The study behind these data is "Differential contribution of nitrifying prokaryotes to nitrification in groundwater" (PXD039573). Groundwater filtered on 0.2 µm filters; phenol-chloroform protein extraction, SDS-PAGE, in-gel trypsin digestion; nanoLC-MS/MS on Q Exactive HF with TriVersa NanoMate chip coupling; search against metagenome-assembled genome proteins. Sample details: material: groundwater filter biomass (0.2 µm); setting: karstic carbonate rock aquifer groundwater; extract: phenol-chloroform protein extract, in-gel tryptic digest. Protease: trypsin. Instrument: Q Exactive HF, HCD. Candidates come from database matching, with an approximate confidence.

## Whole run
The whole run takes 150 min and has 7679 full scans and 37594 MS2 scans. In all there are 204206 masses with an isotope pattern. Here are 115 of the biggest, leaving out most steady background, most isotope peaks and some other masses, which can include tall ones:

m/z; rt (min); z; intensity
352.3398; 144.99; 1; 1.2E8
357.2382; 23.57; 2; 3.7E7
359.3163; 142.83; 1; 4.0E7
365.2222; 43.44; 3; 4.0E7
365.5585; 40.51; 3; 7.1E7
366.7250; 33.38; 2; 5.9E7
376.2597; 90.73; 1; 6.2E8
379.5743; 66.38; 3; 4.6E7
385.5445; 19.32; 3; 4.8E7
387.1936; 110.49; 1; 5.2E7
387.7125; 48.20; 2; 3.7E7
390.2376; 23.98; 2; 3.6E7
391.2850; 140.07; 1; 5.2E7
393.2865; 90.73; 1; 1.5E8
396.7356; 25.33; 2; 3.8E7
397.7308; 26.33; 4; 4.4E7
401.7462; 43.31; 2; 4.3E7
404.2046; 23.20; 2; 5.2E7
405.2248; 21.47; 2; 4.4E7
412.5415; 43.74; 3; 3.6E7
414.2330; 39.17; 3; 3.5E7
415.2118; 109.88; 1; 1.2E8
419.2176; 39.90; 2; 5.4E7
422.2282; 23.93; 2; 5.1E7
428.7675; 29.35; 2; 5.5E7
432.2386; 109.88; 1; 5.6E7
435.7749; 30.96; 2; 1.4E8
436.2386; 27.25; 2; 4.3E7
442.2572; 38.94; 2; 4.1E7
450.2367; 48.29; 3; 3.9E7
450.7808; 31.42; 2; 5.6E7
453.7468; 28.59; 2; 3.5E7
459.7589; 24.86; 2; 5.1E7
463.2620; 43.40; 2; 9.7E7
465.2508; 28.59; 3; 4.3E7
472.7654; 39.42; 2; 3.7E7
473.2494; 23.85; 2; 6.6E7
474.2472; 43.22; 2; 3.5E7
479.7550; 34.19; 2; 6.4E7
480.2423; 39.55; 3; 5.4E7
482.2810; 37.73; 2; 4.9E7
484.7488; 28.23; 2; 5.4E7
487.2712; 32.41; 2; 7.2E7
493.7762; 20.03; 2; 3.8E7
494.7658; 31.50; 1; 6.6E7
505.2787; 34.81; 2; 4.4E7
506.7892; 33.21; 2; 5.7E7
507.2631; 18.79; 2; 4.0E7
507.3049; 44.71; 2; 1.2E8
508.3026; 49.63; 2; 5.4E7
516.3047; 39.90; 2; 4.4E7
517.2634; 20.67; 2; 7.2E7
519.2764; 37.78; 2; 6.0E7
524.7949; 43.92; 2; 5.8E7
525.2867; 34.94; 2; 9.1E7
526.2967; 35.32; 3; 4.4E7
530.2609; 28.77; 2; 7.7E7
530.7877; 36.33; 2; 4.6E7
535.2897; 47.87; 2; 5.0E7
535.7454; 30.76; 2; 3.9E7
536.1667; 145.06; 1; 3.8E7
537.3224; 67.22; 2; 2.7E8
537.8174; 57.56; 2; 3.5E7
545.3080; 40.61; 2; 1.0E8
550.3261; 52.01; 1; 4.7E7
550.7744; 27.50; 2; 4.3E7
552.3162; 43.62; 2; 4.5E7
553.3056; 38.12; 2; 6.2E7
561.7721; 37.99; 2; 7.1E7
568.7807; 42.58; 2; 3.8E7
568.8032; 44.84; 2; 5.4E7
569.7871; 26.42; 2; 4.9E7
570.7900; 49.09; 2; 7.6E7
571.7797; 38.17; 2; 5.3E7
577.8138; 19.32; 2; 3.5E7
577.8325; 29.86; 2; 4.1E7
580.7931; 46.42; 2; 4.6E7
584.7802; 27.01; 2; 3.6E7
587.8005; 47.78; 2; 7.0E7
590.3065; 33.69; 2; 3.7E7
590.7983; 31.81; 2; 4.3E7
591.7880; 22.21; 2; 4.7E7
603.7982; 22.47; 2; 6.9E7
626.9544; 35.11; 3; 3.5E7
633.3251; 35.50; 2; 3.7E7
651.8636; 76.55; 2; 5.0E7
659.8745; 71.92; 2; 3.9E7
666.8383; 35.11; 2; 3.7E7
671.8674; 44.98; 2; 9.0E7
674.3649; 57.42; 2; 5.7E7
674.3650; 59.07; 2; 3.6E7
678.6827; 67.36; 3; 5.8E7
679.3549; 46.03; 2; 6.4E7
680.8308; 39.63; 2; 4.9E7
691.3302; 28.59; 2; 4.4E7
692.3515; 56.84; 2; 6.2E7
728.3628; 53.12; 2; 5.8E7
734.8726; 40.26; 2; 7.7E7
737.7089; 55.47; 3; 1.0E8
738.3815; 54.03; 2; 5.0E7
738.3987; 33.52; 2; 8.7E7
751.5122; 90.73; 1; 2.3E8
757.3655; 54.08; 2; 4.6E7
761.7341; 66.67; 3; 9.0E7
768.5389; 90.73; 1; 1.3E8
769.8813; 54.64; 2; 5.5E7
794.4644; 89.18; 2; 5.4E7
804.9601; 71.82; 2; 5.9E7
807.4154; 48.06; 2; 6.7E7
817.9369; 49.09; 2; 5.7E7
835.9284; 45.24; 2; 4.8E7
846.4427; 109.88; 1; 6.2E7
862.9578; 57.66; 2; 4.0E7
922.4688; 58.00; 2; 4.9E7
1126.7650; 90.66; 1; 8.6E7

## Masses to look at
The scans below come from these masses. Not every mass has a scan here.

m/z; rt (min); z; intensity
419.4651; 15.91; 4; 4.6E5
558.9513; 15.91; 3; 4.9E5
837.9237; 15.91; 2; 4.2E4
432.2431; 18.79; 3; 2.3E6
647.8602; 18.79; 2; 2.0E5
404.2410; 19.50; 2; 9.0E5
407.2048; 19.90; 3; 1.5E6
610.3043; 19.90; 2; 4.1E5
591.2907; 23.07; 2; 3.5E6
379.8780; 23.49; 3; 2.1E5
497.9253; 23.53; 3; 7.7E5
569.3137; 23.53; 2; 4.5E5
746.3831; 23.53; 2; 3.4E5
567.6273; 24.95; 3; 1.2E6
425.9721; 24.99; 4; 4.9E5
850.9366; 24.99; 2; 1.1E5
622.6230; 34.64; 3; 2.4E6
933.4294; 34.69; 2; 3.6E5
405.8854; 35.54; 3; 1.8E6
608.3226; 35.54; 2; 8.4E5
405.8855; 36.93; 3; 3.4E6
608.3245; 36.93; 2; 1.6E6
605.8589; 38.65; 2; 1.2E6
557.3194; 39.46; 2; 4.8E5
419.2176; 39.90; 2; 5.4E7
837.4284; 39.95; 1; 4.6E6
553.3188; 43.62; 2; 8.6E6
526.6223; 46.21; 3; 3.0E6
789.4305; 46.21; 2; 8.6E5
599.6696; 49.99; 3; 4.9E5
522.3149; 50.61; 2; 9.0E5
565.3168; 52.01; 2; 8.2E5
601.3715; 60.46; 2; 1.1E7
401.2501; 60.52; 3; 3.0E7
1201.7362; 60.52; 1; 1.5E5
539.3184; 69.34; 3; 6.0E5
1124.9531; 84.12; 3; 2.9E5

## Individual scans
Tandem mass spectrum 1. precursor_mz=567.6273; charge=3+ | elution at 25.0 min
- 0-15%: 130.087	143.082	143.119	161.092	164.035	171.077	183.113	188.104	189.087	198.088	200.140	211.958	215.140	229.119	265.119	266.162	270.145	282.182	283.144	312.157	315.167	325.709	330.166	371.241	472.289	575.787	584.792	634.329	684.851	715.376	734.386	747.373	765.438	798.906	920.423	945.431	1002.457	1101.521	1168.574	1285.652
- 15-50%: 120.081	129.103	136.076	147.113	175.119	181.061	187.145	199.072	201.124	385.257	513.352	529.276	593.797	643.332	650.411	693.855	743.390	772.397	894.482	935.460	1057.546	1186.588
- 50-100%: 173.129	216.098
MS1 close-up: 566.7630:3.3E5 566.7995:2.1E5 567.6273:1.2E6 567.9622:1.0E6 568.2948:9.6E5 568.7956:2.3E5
Putative peptide: SQVTVEYEDHKPIR - 0.99
Peaks accounted for:
136.076 immonium Y
173.129 internal-VT-CO
175.119 y1
183.113 internal-VT-H2O
188.104 a2
198.088 b2-H2O
199.072 b2-NH3
201.124 internal-VT
216.098 b2
229.119 internal-VE
266.162 internal-HK
312.157 internal-TVE-H2O
315.167 b3
325.709 y5++
330.166 internal-TVE
385.257 y3
513.352 y4
529.276 y8++
584.792 y9-H2O++
593.797 y9++
634.329 y10-H2O++
643.332 y10++
650.411 y5
684.851 y11-H2O++
693.855 y11++
734.386 y12-H2O++
743.390 y12++
765.438 y6
798.906 y13-NH3++
894.482 y7
1057.546 y8
1168.574 y9-H2O
1186.588 y9
1285.652 y10

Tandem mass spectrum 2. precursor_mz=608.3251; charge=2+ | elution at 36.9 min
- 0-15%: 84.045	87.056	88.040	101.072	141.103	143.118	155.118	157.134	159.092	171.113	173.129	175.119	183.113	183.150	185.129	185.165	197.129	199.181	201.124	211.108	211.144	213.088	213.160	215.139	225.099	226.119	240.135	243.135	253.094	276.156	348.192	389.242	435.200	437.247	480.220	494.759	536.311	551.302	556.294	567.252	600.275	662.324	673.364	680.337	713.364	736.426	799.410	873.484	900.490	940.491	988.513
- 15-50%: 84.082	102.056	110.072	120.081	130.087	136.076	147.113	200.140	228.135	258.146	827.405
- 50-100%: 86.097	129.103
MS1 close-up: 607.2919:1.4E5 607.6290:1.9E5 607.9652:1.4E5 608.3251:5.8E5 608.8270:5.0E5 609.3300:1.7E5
Putative peptide: NLDHSIFIEK - 0.99
Peaks accounted for:
84.045 immonium E-H2O
84.082 immonium K-NH3
86.097 immonium L/I
87.056 a1
88.040 immonium D
102.056 immonium E
110.072 immonium H
120.081 immonium F
129.103 y1-H2O
130.087 y1-NH3
147.113 y1
173.129 internal-SI-CO
183.113 internal-SI-H2O
200.140 a2
201.124 internal-SI
211.108 b2-NH3
215.139 internal-IE-CO
225.099 internal-HS
228.135 b2
243.135 internal-IE
253.094 internal-DH
258.146 y2-H2O
276.156 y2
348.192 internal-SIF
389.242 y3
437.247 y7++
480.220 b4
494.759 y8++
536.311 y4
551.302 y9++
567.252 b5
662.324 b6-H2O
680.337 b6
736.426 y6
799.410 a7
827.405 b7
873.484 y7
940.491 b8
988.513 y8

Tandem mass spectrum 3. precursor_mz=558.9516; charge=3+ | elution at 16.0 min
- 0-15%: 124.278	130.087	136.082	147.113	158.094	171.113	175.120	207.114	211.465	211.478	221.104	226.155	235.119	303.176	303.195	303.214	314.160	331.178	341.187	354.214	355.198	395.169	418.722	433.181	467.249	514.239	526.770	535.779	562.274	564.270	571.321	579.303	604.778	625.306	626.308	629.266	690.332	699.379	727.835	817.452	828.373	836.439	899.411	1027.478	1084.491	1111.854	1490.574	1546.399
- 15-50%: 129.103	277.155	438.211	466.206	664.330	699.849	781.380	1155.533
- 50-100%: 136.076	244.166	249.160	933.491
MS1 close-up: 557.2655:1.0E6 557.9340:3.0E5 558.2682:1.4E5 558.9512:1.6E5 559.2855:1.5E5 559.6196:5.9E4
Putative peptide: IYAGAEHPHQAQQPK - 0.99
Peaks accounted for:
129.103 y1-H2O
130.087 y1-NH3
136.076 immonium Y
147.113 y1
226.155 y2-H2O
235.119 internal-HP
244.166 y2
249.160 a2
277.155 b2
354.214 y3-H2O
355.198 y3-NH3
395.169 internal-GAEH
418.722 y7++
467.249 y8++
535.779 y9++
562.274 internal-PHQAQ
571.321 y5
664.330 y12++
690.332 internal-PHQAQQ
699.379 y6
699.849 y13++
781.380 y14++
836.439 y7
933.491 y8

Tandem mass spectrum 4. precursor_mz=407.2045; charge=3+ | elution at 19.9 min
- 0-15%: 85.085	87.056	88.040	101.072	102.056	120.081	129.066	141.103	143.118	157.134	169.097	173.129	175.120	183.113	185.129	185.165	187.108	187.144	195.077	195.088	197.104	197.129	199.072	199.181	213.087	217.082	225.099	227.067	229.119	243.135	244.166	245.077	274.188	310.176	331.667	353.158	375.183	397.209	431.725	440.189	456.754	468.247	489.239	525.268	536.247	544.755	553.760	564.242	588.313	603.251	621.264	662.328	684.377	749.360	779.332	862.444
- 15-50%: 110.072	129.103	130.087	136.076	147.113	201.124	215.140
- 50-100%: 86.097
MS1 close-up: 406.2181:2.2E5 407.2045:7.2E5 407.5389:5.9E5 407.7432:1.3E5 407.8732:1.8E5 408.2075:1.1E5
Putative peptide: LEDISHGASYK - 0.99
Peaks accounted for:
86.097 immonium L/I
88.040 immonium D
101.072 internal-GA-CO
102.056 immonium E
110.072 immonium H
129.066 internal-GA
129.103 y1-H2O
130.087 y1-NH3
136.076 immonium Y
147.113 y1
173.129 internal-IS-CO
183.113 internal-IS-H2O
195.088 internal-HG
197.104 internal-SH-CO
201.124 internal-IS
215.140 a2
217.082 internal-ED-CO
225.099 internal-SH
227.067 internal-ED-H2O
229.119 internal-DI
243.135 b2
245.077 internal-ED
310.176 y2
331.667 y6++
353.158 internal-SHGA
375.183 y7++
397.209 y3
431.725 y8++
468.247 y4
489.239 y9++
525.268 y5
544.755 y10-H2O++
553.760 y10++
662.328 y6
749.360 y7
862.444 y8

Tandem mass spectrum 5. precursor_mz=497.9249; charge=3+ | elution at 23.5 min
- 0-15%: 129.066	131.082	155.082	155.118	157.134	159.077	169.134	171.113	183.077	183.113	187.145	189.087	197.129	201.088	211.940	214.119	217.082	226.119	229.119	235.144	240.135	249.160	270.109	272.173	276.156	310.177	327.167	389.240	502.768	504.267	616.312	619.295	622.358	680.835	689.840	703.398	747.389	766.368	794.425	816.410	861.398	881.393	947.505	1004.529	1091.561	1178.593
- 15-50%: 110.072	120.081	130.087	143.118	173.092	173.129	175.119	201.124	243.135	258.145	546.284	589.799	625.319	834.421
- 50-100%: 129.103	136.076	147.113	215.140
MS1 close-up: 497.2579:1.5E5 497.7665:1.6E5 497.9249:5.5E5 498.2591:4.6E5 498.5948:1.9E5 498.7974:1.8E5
Putative peptide: IEASSGLSKDDIEK - 0.99
Peaks accounted for:
129.103 y1-H2O
130.087 y1-NH3
131.082 internal-AS-CO
143.118 internal-GL-CO
147.113 y1
159.077 internal-AS
171.113 internal-GL
173.092 internal-EA-CO
173.129 internal-LS-CO
183.077 internal-EA-H2O
183.113 internal-LS-H2O
201.088 internal-EA
201.124 internal-LS
215.140 a2
229.119 internal-DI
243.135 b2
258.145 y2-H2O
276.156 y2
389.240 y3
502.768 y9++
504.267 y4
546.284 y10++
589.799 y11++
616.312 y12-H2O++
619.295 y5
625.319 y12++
680.835 y13-H2O++
689.840 y13++
747.389 y6
816.410 y7-H2O
834.421 y7
947.505 y8
1004.529 y9
1091.561 y10
1178.593 y11

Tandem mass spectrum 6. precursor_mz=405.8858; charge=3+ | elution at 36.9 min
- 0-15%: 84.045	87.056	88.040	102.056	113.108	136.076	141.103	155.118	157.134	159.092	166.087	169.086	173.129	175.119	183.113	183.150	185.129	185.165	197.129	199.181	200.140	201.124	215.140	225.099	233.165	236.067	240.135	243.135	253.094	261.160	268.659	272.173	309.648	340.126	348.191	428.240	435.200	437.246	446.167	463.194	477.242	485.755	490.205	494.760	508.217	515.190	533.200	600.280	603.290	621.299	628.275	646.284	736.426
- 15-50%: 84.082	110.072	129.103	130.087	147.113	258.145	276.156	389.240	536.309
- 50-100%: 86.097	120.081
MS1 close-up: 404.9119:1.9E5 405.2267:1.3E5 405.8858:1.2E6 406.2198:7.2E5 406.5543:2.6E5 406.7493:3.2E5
The same neutral mass as scan 2, at another charge and at about the same time. Shared peaks include that scan's y1, y2, y3, y4, y6, y7++ and y8++.
Putative peptide: NLDHSIFIEK - 0.99
Peaks accounted for:
84.045 immonium E-H2O
84.082 immonium K-NH3
86.097 immonium L/I
87.056 a1
88.040 immonium D
102.056 immonium E
110.072 immonium H
120.081 immonium F
129.103 y1-H2O
130.087 y1-NH3
147.113 y1
173.129 internal-SI-CO
183.113 internal-SI-H2O
200.140 a2
201.124 internal-SI
215.140 internal-IE-CO
225.099 internal-HS
233.165 internal-IF-CO
243.135 internal-IE
253.094 internal-DH
258.145 y2-H2O
261.160 internal-IF
268.659 y4++
276.156 y2
340.126 internal-DHS
348.191 internal-SIF
389.240 y3
428.240 y7-H2O++
437.246 y7++
463.194 b4-NH3
485.755 y8-H2O++
494.760 y8++
536.309 y4
736.426 y6

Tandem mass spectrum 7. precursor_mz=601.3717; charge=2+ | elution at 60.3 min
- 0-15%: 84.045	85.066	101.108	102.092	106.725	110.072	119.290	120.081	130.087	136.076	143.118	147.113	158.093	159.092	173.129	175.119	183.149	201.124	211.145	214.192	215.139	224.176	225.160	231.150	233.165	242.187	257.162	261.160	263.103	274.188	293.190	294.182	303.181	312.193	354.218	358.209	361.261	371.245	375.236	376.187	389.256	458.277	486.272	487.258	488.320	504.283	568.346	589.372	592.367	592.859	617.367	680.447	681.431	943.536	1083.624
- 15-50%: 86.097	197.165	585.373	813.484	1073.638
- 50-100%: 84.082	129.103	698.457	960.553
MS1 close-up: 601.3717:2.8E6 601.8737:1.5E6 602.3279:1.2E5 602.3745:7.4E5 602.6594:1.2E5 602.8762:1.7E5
Putative peptide: KLFDLPLTVR - 0.99
Peaks accounted for:
84.082 immonium K-NH3
86.097 immonium L/I
101.108 a1
120.081 immonium F
158.093 y1-NH3
173.129 internal-TV-CO
175.119 y1
183.149 internal-LP-CO
201.124 internal-TV
211.145 internal-LP
214.192 a2
215.139 internal-LT
224.176 b2-H2O
225.160 b2-NH3
233.165 internal-LF-CO
242.187 b2
257.162 y2-NH3
261.160 internal-LF
263.103 internal-FD
274.188 y2
293.190 y5++
294.182 internal-PLT-H2O
312.193 internal-PLT
358.209 y3-NH3
361.261 a3
371.245 b3-H2O
375.236 y3
376.187 internal-LFD
389.256 b3
486.272 b4-H2O
487.258 b4-NH3
488.320 y4
504.283 b4
568.346 y5-NH3
585.373 y5
589.372 a5
592.367 parent-H2O++
592.859 parent-NH3++
617.367 b5
680.447 y6-H2O
681.431 y6-NH3
698.457 y6
813.484 y7
960.553 y8
1073.638 y9

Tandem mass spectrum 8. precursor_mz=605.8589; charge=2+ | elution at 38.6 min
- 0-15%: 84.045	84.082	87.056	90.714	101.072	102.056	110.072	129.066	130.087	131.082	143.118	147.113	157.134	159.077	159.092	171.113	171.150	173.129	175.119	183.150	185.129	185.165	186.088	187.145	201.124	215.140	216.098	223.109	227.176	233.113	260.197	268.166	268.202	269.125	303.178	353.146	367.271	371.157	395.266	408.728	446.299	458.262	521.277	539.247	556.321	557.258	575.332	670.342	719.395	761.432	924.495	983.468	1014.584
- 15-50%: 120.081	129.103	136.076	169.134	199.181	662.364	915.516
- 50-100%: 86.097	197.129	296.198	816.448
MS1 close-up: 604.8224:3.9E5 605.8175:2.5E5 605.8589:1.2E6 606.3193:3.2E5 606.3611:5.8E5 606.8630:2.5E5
Putative peptide: VPVVPGSESVIK - 0.99
Peaks accounted for:
84.045 immonium E-H2O
84.082 immonium K-NH3
86.097 immonium L/I
102.056 immonium E
129.103 y1-H2O
130.087 y1-NH3
147.113 y1
169.134 a2
197.129 b2
260.197 y2
268.202 a3
296.198 b3
367.271 a4
371.157 internal-PGSE
395.266 b4
408.728 y8++
446.299 y4
458.262 y9++
556.321 y11++
557.258 internal-PGSESV
719.395 y7
816.448 y8
915.516 y9
1014.584 y10

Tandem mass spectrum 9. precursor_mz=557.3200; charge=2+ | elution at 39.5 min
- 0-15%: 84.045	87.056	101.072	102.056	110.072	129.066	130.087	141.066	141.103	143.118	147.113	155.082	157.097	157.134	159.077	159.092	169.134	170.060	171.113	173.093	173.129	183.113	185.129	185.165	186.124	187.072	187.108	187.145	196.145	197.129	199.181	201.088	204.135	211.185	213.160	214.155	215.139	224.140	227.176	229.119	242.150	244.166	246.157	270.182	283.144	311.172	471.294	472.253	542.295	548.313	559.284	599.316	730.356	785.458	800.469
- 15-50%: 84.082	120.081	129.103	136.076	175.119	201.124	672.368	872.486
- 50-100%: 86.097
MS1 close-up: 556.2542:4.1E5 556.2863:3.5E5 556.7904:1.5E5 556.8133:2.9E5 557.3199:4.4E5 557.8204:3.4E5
Putative peptide: GVLLMGPPGSGK at M+1 - 0.80
Peaks accounted for:
84.082 immonium K-NH3
86.097 immonium L/I
129.103 a2
130.087 y1-NH3
147.113 y1
157.097 b2
186.124 y2-H2O
187.108 y2-NH3
204.135 y2
270.182 b3
542.295 y6
599.316 y7
730.356 y8

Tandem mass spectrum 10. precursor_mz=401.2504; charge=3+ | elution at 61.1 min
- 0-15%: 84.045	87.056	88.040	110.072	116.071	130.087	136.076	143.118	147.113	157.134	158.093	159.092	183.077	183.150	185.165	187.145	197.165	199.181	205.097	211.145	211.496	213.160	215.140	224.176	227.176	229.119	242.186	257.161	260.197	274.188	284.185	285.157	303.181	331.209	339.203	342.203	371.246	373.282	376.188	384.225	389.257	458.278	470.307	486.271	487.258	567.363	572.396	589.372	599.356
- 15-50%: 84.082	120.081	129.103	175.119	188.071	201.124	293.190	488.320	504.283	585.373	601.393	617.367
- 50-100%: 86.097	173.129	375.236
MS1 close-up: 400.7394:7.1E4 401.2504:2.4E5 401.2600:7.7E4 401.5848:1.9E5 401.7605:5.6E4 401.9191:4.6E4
Same neutral mass as scan 7, in a different charge state. The peaks in common include that scan's b4, b5, y1, y2, y3, y4, y5 and y5++.
Putative peptide: KLFDLPLTVR - 0.99
Peaks accounted for:
84.082 immonium K-NH3
86.097 immonium L/I
88.040 immonium D
120.081 immonium F
158.093 y1-NH3
173.129 internal-TV-CO
175.119 y1
183.150 internal-LP-CO
187.145 internal-LT-CO
201.124 internal-TV
211.145 internal-LP
215.140 internal-LT
224.176 b2-H2O
229.119 internal-DL
242.186 b2
257.161 y2-NH3
274.188 y2
284.185 y5-H2O++
293.190 y5++
371.246 b3-H2O
375.236 y3
376.188 internal-LFD
389.257 b3
470.307 y4-H2O
486.271 b4-H2O
487.258 b4-NH3
488.320 y4
504.283 b4
567.363 y5-H2O
585.373 y5
589.372 a5
599.356 b5-H2O
617.367 b5

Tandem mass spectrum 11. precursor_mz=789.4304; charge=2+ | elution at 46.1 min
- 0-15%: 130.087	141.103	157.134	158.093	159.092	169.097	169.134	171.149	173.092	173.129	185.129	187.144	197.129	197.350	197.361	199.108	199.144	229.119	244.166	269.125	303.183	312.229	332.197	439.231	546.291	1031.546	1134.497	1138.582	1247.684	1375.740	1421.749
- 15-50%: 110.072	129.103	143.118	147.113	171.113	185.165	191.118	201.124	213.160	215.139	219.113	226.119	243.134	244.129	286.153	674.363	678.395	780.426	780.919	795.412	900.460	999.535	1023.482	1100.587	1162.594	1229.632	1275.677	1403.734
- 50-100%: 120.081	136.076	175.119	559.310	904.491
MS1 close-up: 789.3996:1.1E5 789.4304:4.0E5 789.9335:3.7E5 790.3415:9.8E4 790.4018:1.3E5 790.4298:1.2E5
Putative peptide: FALEGRPEVYIQR - 0.99
Peaks accounted for:
120.081 immonium F
136.076 immonium Y
157.134 internal-AL-CO
158.093 y1-NH3
175.119 y1
185.129 internal-AL
191.118 a2
201.124 internal-EV-CO
215.139 internal-LE-CO
219.113 b2
229.119 internal-EV
243.134 internal-LE
286.153 y2-NH3
332.197 b3
559.310 y9++
674.363 b6
678.395 y5
780.426 parent-H2O++
780.919 parent-NH3++
900.460 b8
904.491 y7
999.535 b9
1100.587 y9-NH3
1162.594 b10
1229.632 y10-NH3
1247.684 a11
1275.677 b11
1375.740 a12
1403.734 b12

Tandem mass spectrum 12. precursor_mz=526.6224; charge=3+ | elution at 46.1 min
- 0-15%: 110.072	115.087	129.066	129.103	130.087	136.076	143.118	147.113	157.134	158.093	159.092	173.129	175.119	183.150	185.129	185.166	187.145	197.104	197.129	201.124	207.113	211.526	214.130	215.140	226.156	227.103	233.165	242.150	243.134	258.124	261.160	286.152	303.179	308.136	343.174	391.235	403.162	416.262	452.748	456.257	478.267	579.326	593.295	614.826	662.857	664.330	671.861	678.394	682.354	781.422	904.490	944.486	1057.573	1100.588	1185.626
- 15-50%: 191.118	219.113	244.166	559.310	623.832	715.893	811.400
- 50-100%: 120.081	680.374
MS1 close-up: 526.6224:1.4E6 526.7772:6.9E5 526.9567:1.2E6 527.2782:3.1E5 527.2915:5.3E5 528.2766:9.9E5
Same neutral mass as scan 11, in a different charge state and at about the same time. Shared peaks include scan 11's b2, y1, y5, y7 and y9++.
Putative peptide: FALEGRPEVYIQR - 0.99
Peaks accounted for:
120.081 immonium F
136.076 immonium Y
157.134 internal-AL-CO
158.093 y1-NH3
175.119 y1
185.129 internal-AL
191.118 a2
214.130 internal-GR
215.140 internal-LE-CO
219.113 b2
227.103 internal-PE
242.150 internal-IQ
243.134 internal-LE
286.152 y2-NH3
303.179 y2
343.174 internal-EGR
416.262 y3
452.748 y7++
456.257 internal-LEGR
559.310 y9++
579.326 y4
614.826 y10-H2O++
623.832 y10++
671.861 y11-NH3++
678.394 y5
680.374 y11++
715.893 y12++
904.490 y7
1100.588 y9-NH3

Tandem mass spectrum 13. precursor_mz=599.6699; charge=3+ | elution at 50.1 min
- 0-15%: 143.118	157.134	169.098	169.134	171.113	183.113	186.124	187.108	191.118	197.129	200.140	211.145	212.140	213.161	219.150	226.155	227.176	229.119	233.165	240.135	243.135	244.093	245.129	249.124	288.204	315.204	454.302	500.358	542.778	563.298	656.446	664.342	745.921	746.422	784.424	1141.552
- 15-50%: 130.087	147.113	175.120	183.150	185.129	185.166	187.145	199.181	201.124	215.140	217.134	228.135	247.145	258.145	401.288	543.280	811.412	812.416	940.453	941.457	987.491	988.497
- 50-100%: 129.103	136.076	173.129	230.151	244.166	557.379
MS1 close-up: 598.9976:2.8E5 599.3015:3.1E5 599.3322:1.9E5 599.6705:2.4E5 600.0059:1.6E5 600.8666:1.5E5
Putative peptide: KLLDQGQ[+0.9840]AGDNVGVLLR - 0.50 or KLLDQ[+0.9840]GQAGDNVGVLLR - 0.40
The peaks do not settle the modification site.
Peaks accounted for, assuming the first:
169.134 b3-H2O++
175.120 y1
288.204 y2
401.288 y3
500.358 y4
557.379 y5
563.298 y11-NH3++
656.446 y6
784.424 b7
1141.552 b11

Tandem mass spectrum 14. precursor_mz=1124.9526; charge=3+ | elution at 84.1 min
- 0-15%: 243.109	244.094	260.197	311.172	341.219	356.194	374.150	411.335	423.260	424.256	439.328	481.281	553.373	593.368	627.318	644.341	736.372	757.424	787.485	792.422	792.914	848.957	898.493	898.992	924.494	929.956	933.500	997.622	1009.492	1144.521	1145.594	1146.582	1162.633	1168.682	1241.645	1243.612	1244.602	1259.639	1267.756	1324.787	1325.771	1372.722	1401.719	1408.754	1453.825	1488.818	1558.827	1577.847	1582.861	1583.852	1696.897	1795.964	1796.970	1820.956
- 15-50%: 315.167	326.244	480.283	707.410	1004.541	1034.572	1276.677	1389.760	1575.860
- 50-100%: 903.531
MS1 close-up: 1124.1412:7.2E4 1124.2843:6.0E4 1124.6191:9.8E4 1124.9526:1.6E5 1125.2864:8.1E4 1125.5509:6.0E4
Putative peptide: LVLINPHPIGNVGEENVSVLNQMPVNLGYLK at M+2 - 0.99
Peaks accounted for:
243.109 internal-NQ
244.094 internal-EN
260.197 y2
311.172 internal-PVN
326.244 b3
341.219 internal-LIN
356.194 internal-LNQ
374.150 internal-NQM
411.335 a4
423.260 y3
424.256 internal-PVNL
439.328 b4
480.283 y4
481.281 internal-PIGNV
553.373 b5
593.368 y5
644.341 internal-PVNLGY
707.410 y6
787.485 b7
848.957 b16++
898.493 b17++
898.992 b17++ 13C
903.531 y8
933.500 b18-NH3++
997.622 b9
1034.572 y9
1162.633 y10
1168.682 b11
1259.639 y11-NH3
1267.756 b12
1276.677 y11
1324.787 b13
1372.722 y12-NH3
1389.760 y12
1453.825 b14
1488.818 y13
1558.827 y14-NH3
1575.860 y14
1582.861 b15
1583.852 b15 13C
1696.897 b16
1795.964 b17
1796.970 b17 13C

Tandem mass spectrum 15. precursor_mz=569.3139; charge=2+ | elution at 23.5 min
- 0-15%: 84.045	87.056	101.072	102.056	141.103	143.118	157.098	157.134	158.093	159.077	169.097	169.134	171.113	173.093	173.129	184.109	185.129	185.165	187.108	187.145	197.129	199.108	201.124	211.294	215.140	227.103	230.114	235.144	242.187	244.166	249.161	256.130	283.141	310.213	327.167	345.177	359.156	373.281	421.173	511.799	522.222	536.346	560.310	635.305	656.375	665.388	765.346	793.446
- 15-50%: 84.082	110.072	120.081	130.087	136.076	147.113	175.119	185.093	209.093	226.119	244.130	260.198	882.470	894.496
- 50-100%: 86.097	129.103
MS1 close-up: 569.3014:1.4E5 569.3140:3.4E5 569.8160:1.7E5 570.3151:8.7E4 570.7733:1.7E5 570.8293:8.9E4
Putative peptide: DKTQEYILK - 0.99
Peaks accounted for:
84.045 immonium E-H2O
84.082 immonium K-NH3
86.097 immonium L/I
101.072 immonium Q
102.056 immonium E
129.103 y1-H2O
130.087 y1-NH3
136.076 immonium Y
147.113 y1
226.119 b2-H2O
227.103 b2-NH3
230.114 internal-TQ
242.187 y2-H2O
244.130 b2
260.198 y2
327.167 b3-H2O
345.177 b3
359.156 internal-TQE
373.281 y3
421.173 internal-QEY
511.799 y8++
522.222 internal-TQEY
536.346 y4
560.310 parent-H2O++
665.388 y5
765.346 b6
793.446 y6
894.496 y7

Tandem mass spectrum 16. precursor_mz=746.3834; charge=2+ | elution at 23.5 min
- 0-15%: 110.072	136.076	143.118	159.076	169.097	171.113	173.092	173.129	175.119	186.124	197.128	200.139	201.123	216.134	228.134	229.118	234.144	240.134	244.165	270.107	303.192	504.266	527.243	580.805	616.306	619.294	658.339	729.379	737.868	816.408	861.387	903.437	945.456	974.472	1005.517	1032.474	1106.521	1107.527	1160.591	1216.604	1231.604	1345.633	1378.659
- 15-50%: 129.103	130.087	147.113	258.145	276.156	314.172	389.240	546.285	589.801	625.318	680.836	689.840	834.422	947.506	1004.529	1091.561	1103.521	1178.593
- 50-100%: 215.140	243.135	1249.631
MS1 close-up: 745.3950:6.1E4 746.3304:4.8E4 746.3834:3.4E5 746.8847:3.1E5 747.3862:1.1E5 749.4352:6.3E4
Same neutral mass as scan 5, at another charge and at about the same time. Shared peaks include that scan's y8, y9, y10, y10++, y11, y11++, y12++ and y13++.
Putative peptide: IEASSGLSKDDIEK - 0.99
Peaks accounted for:
129.103 y1-H2O
130.087 y1-NH3
143.118 internal-GL-CO
147.113 y1
159.076 internal-AS
171.113 internal-GL
173.129 internal-LS-CO
201.123 internal-LS
215.140 a2
216.134 internal-SK
229.118 internal-DI
243.135 b2
258.145 y2-H2O
276.156 y2
314.172 b3
389.240 y3
504.266 y4
527.243 b6-H2O
546.285 y10++
589.801 y11++
619.294 y5
625.318 y12++
658.339 b7
680.836 y13-H2O++
689.840 y13++
729.379 y6-H2O
737.868 parent-NH3++
816.408 y7-H2O
834.422 y7
947.506 y8
1004.529 y9
1091.561 y10
1103.521 b11
1160.591 y11-H2O
1178.593 y11
1216.604 b12
1249.631 y12

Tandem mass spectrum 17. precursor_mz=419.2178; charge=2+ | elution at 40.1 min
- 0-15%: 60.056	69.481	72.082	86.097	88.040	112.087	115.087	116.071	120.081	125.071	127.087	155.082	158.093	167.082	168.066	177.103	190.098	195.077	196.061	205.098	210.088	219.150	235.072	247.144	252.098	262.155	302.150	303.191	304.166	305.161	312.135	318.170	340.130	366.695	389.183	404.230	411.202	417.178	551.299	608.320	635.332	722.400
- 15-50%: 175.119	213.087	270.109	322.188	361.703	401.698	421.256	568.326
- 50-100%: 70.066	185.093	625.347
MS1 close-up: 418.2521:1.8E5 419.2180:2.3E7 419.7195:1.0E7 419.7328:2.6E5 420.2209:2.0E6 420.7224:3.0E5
Putative peptide: DPGFVFR - 0.99
Peaks accounted for:
70.066 immonium P
72.082 immonium V
88.040 a1
112.087 immonium R-NH3
120.081 immonium F
127.087 internal-PG-CO
155.082 internal-PG
158.093 y1-NH3
175.119 y1
177.103 internal-GF-CO
185.093 a2
195.077 b2-H2O
205.098 internal-GF
213.087 b2
219.150 internal-FV-CO
247.144 internal-FV
252.098 b3-H2O
270.109 b3
302.150 internal-PGF
304.166 internal-GFV
305.161 y2-NH3
322.188 y2
361.703 y6++
389.183 a4
404.230 y3-NH3
417.178 b4
421.256 y3
551.299 y4-NH3
568.326 y4
608.320 y5-NH3
625.347 y5
722.400 y6

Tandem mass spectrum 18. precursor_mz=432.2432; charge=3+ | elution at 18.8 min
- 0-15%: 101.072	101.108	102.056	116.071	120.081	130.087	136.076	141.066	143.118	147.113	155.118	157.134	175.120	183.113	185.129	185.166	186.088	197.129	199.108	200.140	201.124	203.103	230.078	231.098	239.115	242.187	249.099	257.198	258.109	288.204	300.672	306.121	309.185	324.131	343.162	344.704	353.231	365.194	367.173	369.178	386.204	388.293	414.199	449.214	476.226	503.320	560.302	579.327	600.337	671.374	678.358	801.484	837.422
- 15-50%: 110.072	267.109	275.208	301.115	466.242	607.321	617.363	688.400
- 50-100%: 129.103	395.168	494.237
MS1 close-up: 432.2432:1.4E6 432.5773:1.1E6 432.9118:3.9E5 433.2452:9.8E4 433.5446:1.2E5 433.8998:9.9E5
Putative peptide: HEGAVIANDIKK - 0.99
Peaks accounted for:
101.108 immonium K
102.056 immonium E
110.072 immonium H
129.103 y1-H2O
130.087 y1-NH3
147.113 y1
157.134 internal-IA-CO
185.129 internal-IA
186.088 internal-AN
230.078 internal-ND
239.115 a2
242.187 internal-IK
249.099 b2-H2O
257.198 y2-H2O
258.109 internal-EGA
267.109 b2
275.208 y2
300.672 y5-NH3++
301.115 internal-AND
306.121 b3-H2O
309.185 y5++
324.131 b3
343.162 internal-NDI
344.704 y6++
367.173 a4
388.293 y3
395.168 b4
414.199 internal-IAND
466.242 a5
476.226 b5-H2O
494.237 b5
503.320 y4
579.327 y11++
600.337 y5-NH3
607.321 b6
617.363 y5
671.374 y6-NH3
678.358 b7
688.400 y6
801.484 y7

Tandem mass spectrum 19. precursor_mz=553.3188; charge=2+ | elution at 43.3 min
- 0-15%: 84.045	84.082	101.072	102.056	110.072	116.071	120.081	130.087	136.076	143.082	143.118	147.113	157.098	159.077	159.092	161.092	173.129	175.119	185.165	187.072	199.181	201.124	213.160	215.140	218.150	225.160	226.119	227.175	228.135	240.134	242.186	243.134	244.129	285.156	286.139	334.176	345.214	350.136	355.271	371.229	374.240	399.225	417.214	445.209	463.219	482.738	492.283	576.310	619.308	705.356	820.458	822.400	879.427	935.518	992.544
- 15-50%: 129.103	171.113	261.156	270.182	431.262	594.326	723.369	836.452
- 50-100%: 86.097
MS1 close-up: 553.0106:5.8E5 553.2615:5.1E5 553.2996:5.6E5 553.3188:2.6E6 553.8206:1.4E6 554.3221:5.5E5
Putative peptide: LGVLEYGINK - 0.99
Peaks accounted for:
84.045 immonium E-H2O
84.082 immonium K-NH3
86.097 immonium L/I
102.056 immonium E
129.103 y1-H2O
130.087 y1-NH3
136.076 immonium Y
143.118 a2
147.113 y1
157.098 internal-GV
171.113 b2
185.165 internal-VL-CO
213.160 internal-VL
215.140 internal-LE-CO
228.135 internal-IN
242.186 a3
243.134 internal-LE
244.129 y2-NH3
261.156 y2
270.182 b3
285.156 internal-GIN
334.176 internal-YGI
350.136 internal-EYG
374.240 y3
399.225 internal-GVLE
431.262 y4
463.219 internal-LEYG
594.326 y5
705.356 y6-H2O
723.369 y6
836.452 y7
935.518 y8
992.544 y9
Further peaks fit a co-eluting peptide: DAVSLQFPTK, charge 2, m/z 553.30; its peaks: b2 187.072, b3 286.139, y3 345.214, y4 492.283, y7 820.458

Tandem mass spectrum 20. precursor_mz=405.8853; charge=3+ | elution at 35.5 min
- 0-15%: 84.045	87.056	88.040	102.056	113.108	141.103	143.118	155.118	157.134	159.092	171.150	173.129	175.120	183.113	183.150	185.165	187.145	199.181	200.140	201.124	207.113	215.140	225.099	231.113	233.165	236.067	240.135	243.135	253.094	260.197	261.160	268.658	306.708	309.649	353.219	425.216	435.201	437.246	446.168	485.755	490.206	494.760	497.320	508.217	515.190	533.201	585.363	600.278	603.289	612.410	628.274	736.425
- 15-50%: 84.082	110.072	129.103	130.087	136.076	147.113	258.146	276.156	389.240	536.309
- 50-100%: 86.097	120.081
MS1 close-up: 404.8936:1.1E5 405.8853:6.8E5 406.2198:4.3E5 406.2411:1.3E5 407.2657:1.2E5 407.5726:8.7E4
Same precursor as scan 6. Recurring here: that scan's y1, y2, y3, y4, y4++, y6, y7++ and y8++.
Putative peptide: NLDHSIFIEK - 0.99
Peaks accounted for:
84.045 immonium E-H2O
84.082 immonium K-NH3
86.097 immonium L/I
87.056 a1
88.040 immonium D
102.056 immonium E
110.072 immonium H
120.081 immonium F
129.103 y1-H2O
130.087 y1-NH3
147.113 y1
173.129 internal-SI-CO
183.113 internal-SI-H2O
200.140 a2
201.124 internal-SI
215.140 internal-IE-CO
225.099 internal-HS
233.165 internal-IF-CO
243.135 internal-IE
253.094 internal-DH
258.146 y2-H2O
261.160 internal-IF
268.658 y4++
276.156 y2
389.240 y3
437.246 y7++
485.755 y8-H2O++
494.760 y8++
536.309 y4
736.425 y6

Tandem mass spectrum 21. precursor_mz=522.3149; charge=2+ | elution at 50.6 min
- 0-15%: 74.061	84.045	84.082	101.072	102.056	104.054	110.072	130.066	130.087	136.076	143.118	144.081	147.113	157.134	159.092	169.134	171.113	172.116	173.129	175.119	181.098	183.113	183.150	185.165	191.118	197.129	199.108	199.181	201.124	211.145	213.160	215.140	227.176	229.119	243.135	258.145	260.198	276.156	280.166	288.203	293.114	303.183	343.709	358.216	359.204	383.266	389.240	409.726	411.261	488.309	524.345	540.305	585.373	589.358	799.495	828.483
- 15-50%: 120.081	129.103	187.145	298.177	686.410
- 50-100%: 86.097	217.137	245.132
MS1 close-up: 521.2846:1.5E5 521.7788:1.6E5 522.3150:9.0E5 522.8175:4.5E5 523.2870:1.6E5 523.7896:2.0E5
Putative peptide: MLIPTVIEK - 0.99
Peaks accounted for:
74.061 immonium T
84.045 immonium E-H2O
84.082 immonium K-NH3
86.097 immonium L/I
102.056 immonium E
104.054 immonium M
129.103 y1-H2O
130.087 y1-NH3
147.113 y1
171.113 internal-PT-CO
173.129 internal-TV-CO
181.098 internal-PT-H2O
183.113 internal-TV-H2O
183.150 internal-IP-CO
185.165 internal-VI-CO
199.108 internal-PT
199.181 internal-LI-CO
201.124 internal-TV
211.145 internal-IP
213.160 internal-VI
215.140 internal-IE-CO
217.137 a2
227.176 internal-LI
243.135 internal-IE
245.132 b2
258.145 y2-H2O
276.156 y2
280.166 internal-PTV-H2O
298.177 internal-PTV
343.709 y6++
358.216 b3
389.240 y3
411.261 internal-IPTV
488.309 y4
540.305 internal-PTVIE
589.358 y5
686.410 y6
799.495 y7

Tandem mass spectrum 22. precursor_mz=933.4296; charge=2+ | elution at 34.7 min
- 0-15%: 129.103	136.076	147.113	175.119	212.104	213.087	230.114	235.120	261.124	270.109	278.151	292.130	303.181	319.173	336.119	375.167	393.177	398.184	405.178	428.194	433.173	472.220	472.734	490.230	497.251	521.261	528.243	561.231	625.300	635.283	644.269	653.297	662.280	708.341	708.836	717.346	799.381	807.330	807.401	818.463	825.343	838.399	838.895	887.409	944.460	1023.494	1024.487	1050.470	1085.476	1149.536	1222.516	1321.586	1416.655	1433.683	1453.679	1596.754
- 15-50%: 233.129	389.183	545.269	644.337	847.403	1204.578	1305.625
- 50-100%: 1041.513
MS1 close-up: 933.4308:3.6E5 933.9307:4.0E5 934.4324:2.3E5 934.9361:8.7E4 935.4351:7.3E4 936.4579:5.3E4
Putative peptide: GDPYQTYPHYVPEGSR - 0.75
Peaks accounted for:
136.076 immonium Y
175.119 y1
212.104 internal-QT-H2O
213.087 internal-DP
230.114 internal-QT
233.129 internal-PY-CO
235.120 internal-PH
261.124 internal-PY
270.109 b3
292.130 internal-YQ
319.173 y3
375.167 internal-YQT-H2O
389.183 internal-PYQ
393.177 internal-YQT
398.184 internal-YPH
405.178 a4
433.173 b4
472.734 y8++
490.230 internal-PYQT
497.251 internal-PHYV
521.261 y9++
528.243 y5-NH3
545.269 y5
561.231 b5
644.269 b6-H2O
644.337 y6
653.297 internal-PYQTY
662.280 b6
708.341 y12-H2O++
708.836 y12-NH3++
717.346 y12++
807.330 b7-H2O
807.401 y7
825.343 b7
838.399 y14-H2O++
838.895 y14-NH3++
847.403 y14++
944.460 y8
1023.494 y9-H2O
1024.487 y9-NH3
1041.513 y9
1204.578 y10
1222.516 b10
1305.625 y11
1321.586 b11
1416.655 y12-NH3
1433.683 y12
1596.754 y13

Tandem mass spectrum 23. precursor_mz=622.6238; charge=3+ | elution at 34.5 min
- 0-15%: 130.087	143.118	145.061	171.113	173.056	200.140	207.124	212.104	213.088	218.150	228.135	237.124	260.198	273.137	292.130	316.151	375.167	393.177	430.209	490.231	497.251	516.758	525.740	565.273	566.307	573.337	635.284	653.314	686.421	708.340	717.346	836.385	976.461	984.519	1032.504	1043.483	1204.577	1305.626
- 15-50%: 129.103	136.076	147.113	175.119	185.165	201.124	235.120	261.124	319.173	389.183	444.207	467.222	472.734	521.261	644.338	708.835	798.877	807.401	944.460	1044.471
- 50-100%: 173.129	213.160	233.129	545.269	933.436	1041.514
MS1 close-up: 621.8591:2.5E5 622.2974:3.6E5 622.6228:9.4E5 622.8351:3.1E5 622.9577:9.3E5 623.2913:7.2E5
Putative peptide: GDPYQTYPHYVPEGSR - 0.75
Peaks accounted for:
136.076 immonium Y
145.061 a2
173.056 b2
175.119 y1
207.124 internal-PH-CO
213.088 internal-DP
233.129 internal-PY-CO
235.120 internal-PH
261.124 internal-PY
273.137 y5++
292.130 internal-YQ
319.173 y3
375.167 internal-YQT-H2O
389.183 internal-PYQ
393.177 internal-YQT
430.209 y4-H2O
472.734 y8++
490.231 internal-PYQT
497.251 internal-PHYV
521.261 y9++
545.269 y5
565.273 y14+++
644.338 y6
653.314 y11++
708.340 y12-H2O++
708.835 y12-NH3++
717.346 y12++
798.877 y13++
807.401 y7
944.460 y8
1041.514 y9
1204.577 y10
1305.626 y11

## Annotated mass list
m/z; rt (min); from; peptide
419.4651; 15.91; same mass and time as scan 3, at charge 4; IYAGAEHPHQAQQPK
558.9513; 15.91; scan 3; IYAGAEHPHQAQQPK
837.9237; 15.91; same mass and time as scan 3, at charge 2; IYAGAEHPHQAQQPK
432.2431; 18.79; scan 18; HEGAVIANDIKK
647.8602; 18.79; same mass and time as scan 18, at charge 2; HEGAVIANDIKK
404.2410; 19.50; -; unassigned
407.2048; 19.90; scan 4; LEDISHGASYK
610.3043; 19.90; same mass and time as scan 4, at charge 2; LEDISHGASYK
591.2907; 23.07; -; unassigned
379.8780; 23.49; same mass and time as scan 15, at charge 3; DKTQEYILK
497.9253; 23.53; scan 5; IEASSGLSKDDIEK
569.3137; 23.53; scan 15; DKTQEYILK
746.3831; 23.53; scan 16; IEASSGLSKDDIEK
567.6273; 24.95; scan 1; SQVTVEYEDHKPIR
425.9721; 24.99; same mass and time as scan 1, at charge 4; SQVTVEYEDHKPIR
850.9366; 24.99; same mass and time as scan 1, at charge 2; SQVTVEYEDHKPIR
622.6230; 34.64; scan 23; GDPYQTYPHYVPEGSR (uncertain)
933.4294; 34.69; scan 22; GDPYQTYPHYVPEGSR (uncertain)
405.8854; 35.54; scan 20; NLDHSIFIEK
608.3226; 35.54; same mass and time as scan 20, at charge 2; NLDHSIFIEK
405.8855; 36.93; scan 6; NLDHSIFIEK
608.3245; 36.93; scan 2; NLDHSIFIEK
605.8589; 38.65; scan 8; VPVVPGSESVIK
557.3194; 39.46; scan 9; GVLLMGPPGSGK at M+1 (uncertain)
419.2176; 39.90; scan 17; DPGFVFR
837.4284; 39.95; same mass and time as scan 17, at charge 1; DPGFVFR
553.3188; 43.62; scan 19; LGVLEYGINK
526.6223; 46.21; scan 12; FALEGRPEVYIQR
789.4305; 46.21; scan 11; FALEGRPEVYIQR
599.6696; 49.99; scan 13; KLLDQGQ[+0.9840]AGDNVGVLLR (site uncertain)
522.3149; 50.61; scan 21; MLIPTVIEK
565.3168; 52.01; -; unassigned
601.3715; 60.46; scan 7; KLFDLPLTVR
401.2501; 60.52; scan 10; KLFDLPLTVR
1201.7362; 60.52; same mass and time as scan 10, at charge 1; KLFDLPLTVR
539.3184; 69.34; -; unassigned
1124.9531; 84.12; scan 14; LVLINPHPIGNVGEENVSVLNQMPVNLGYLK at M+2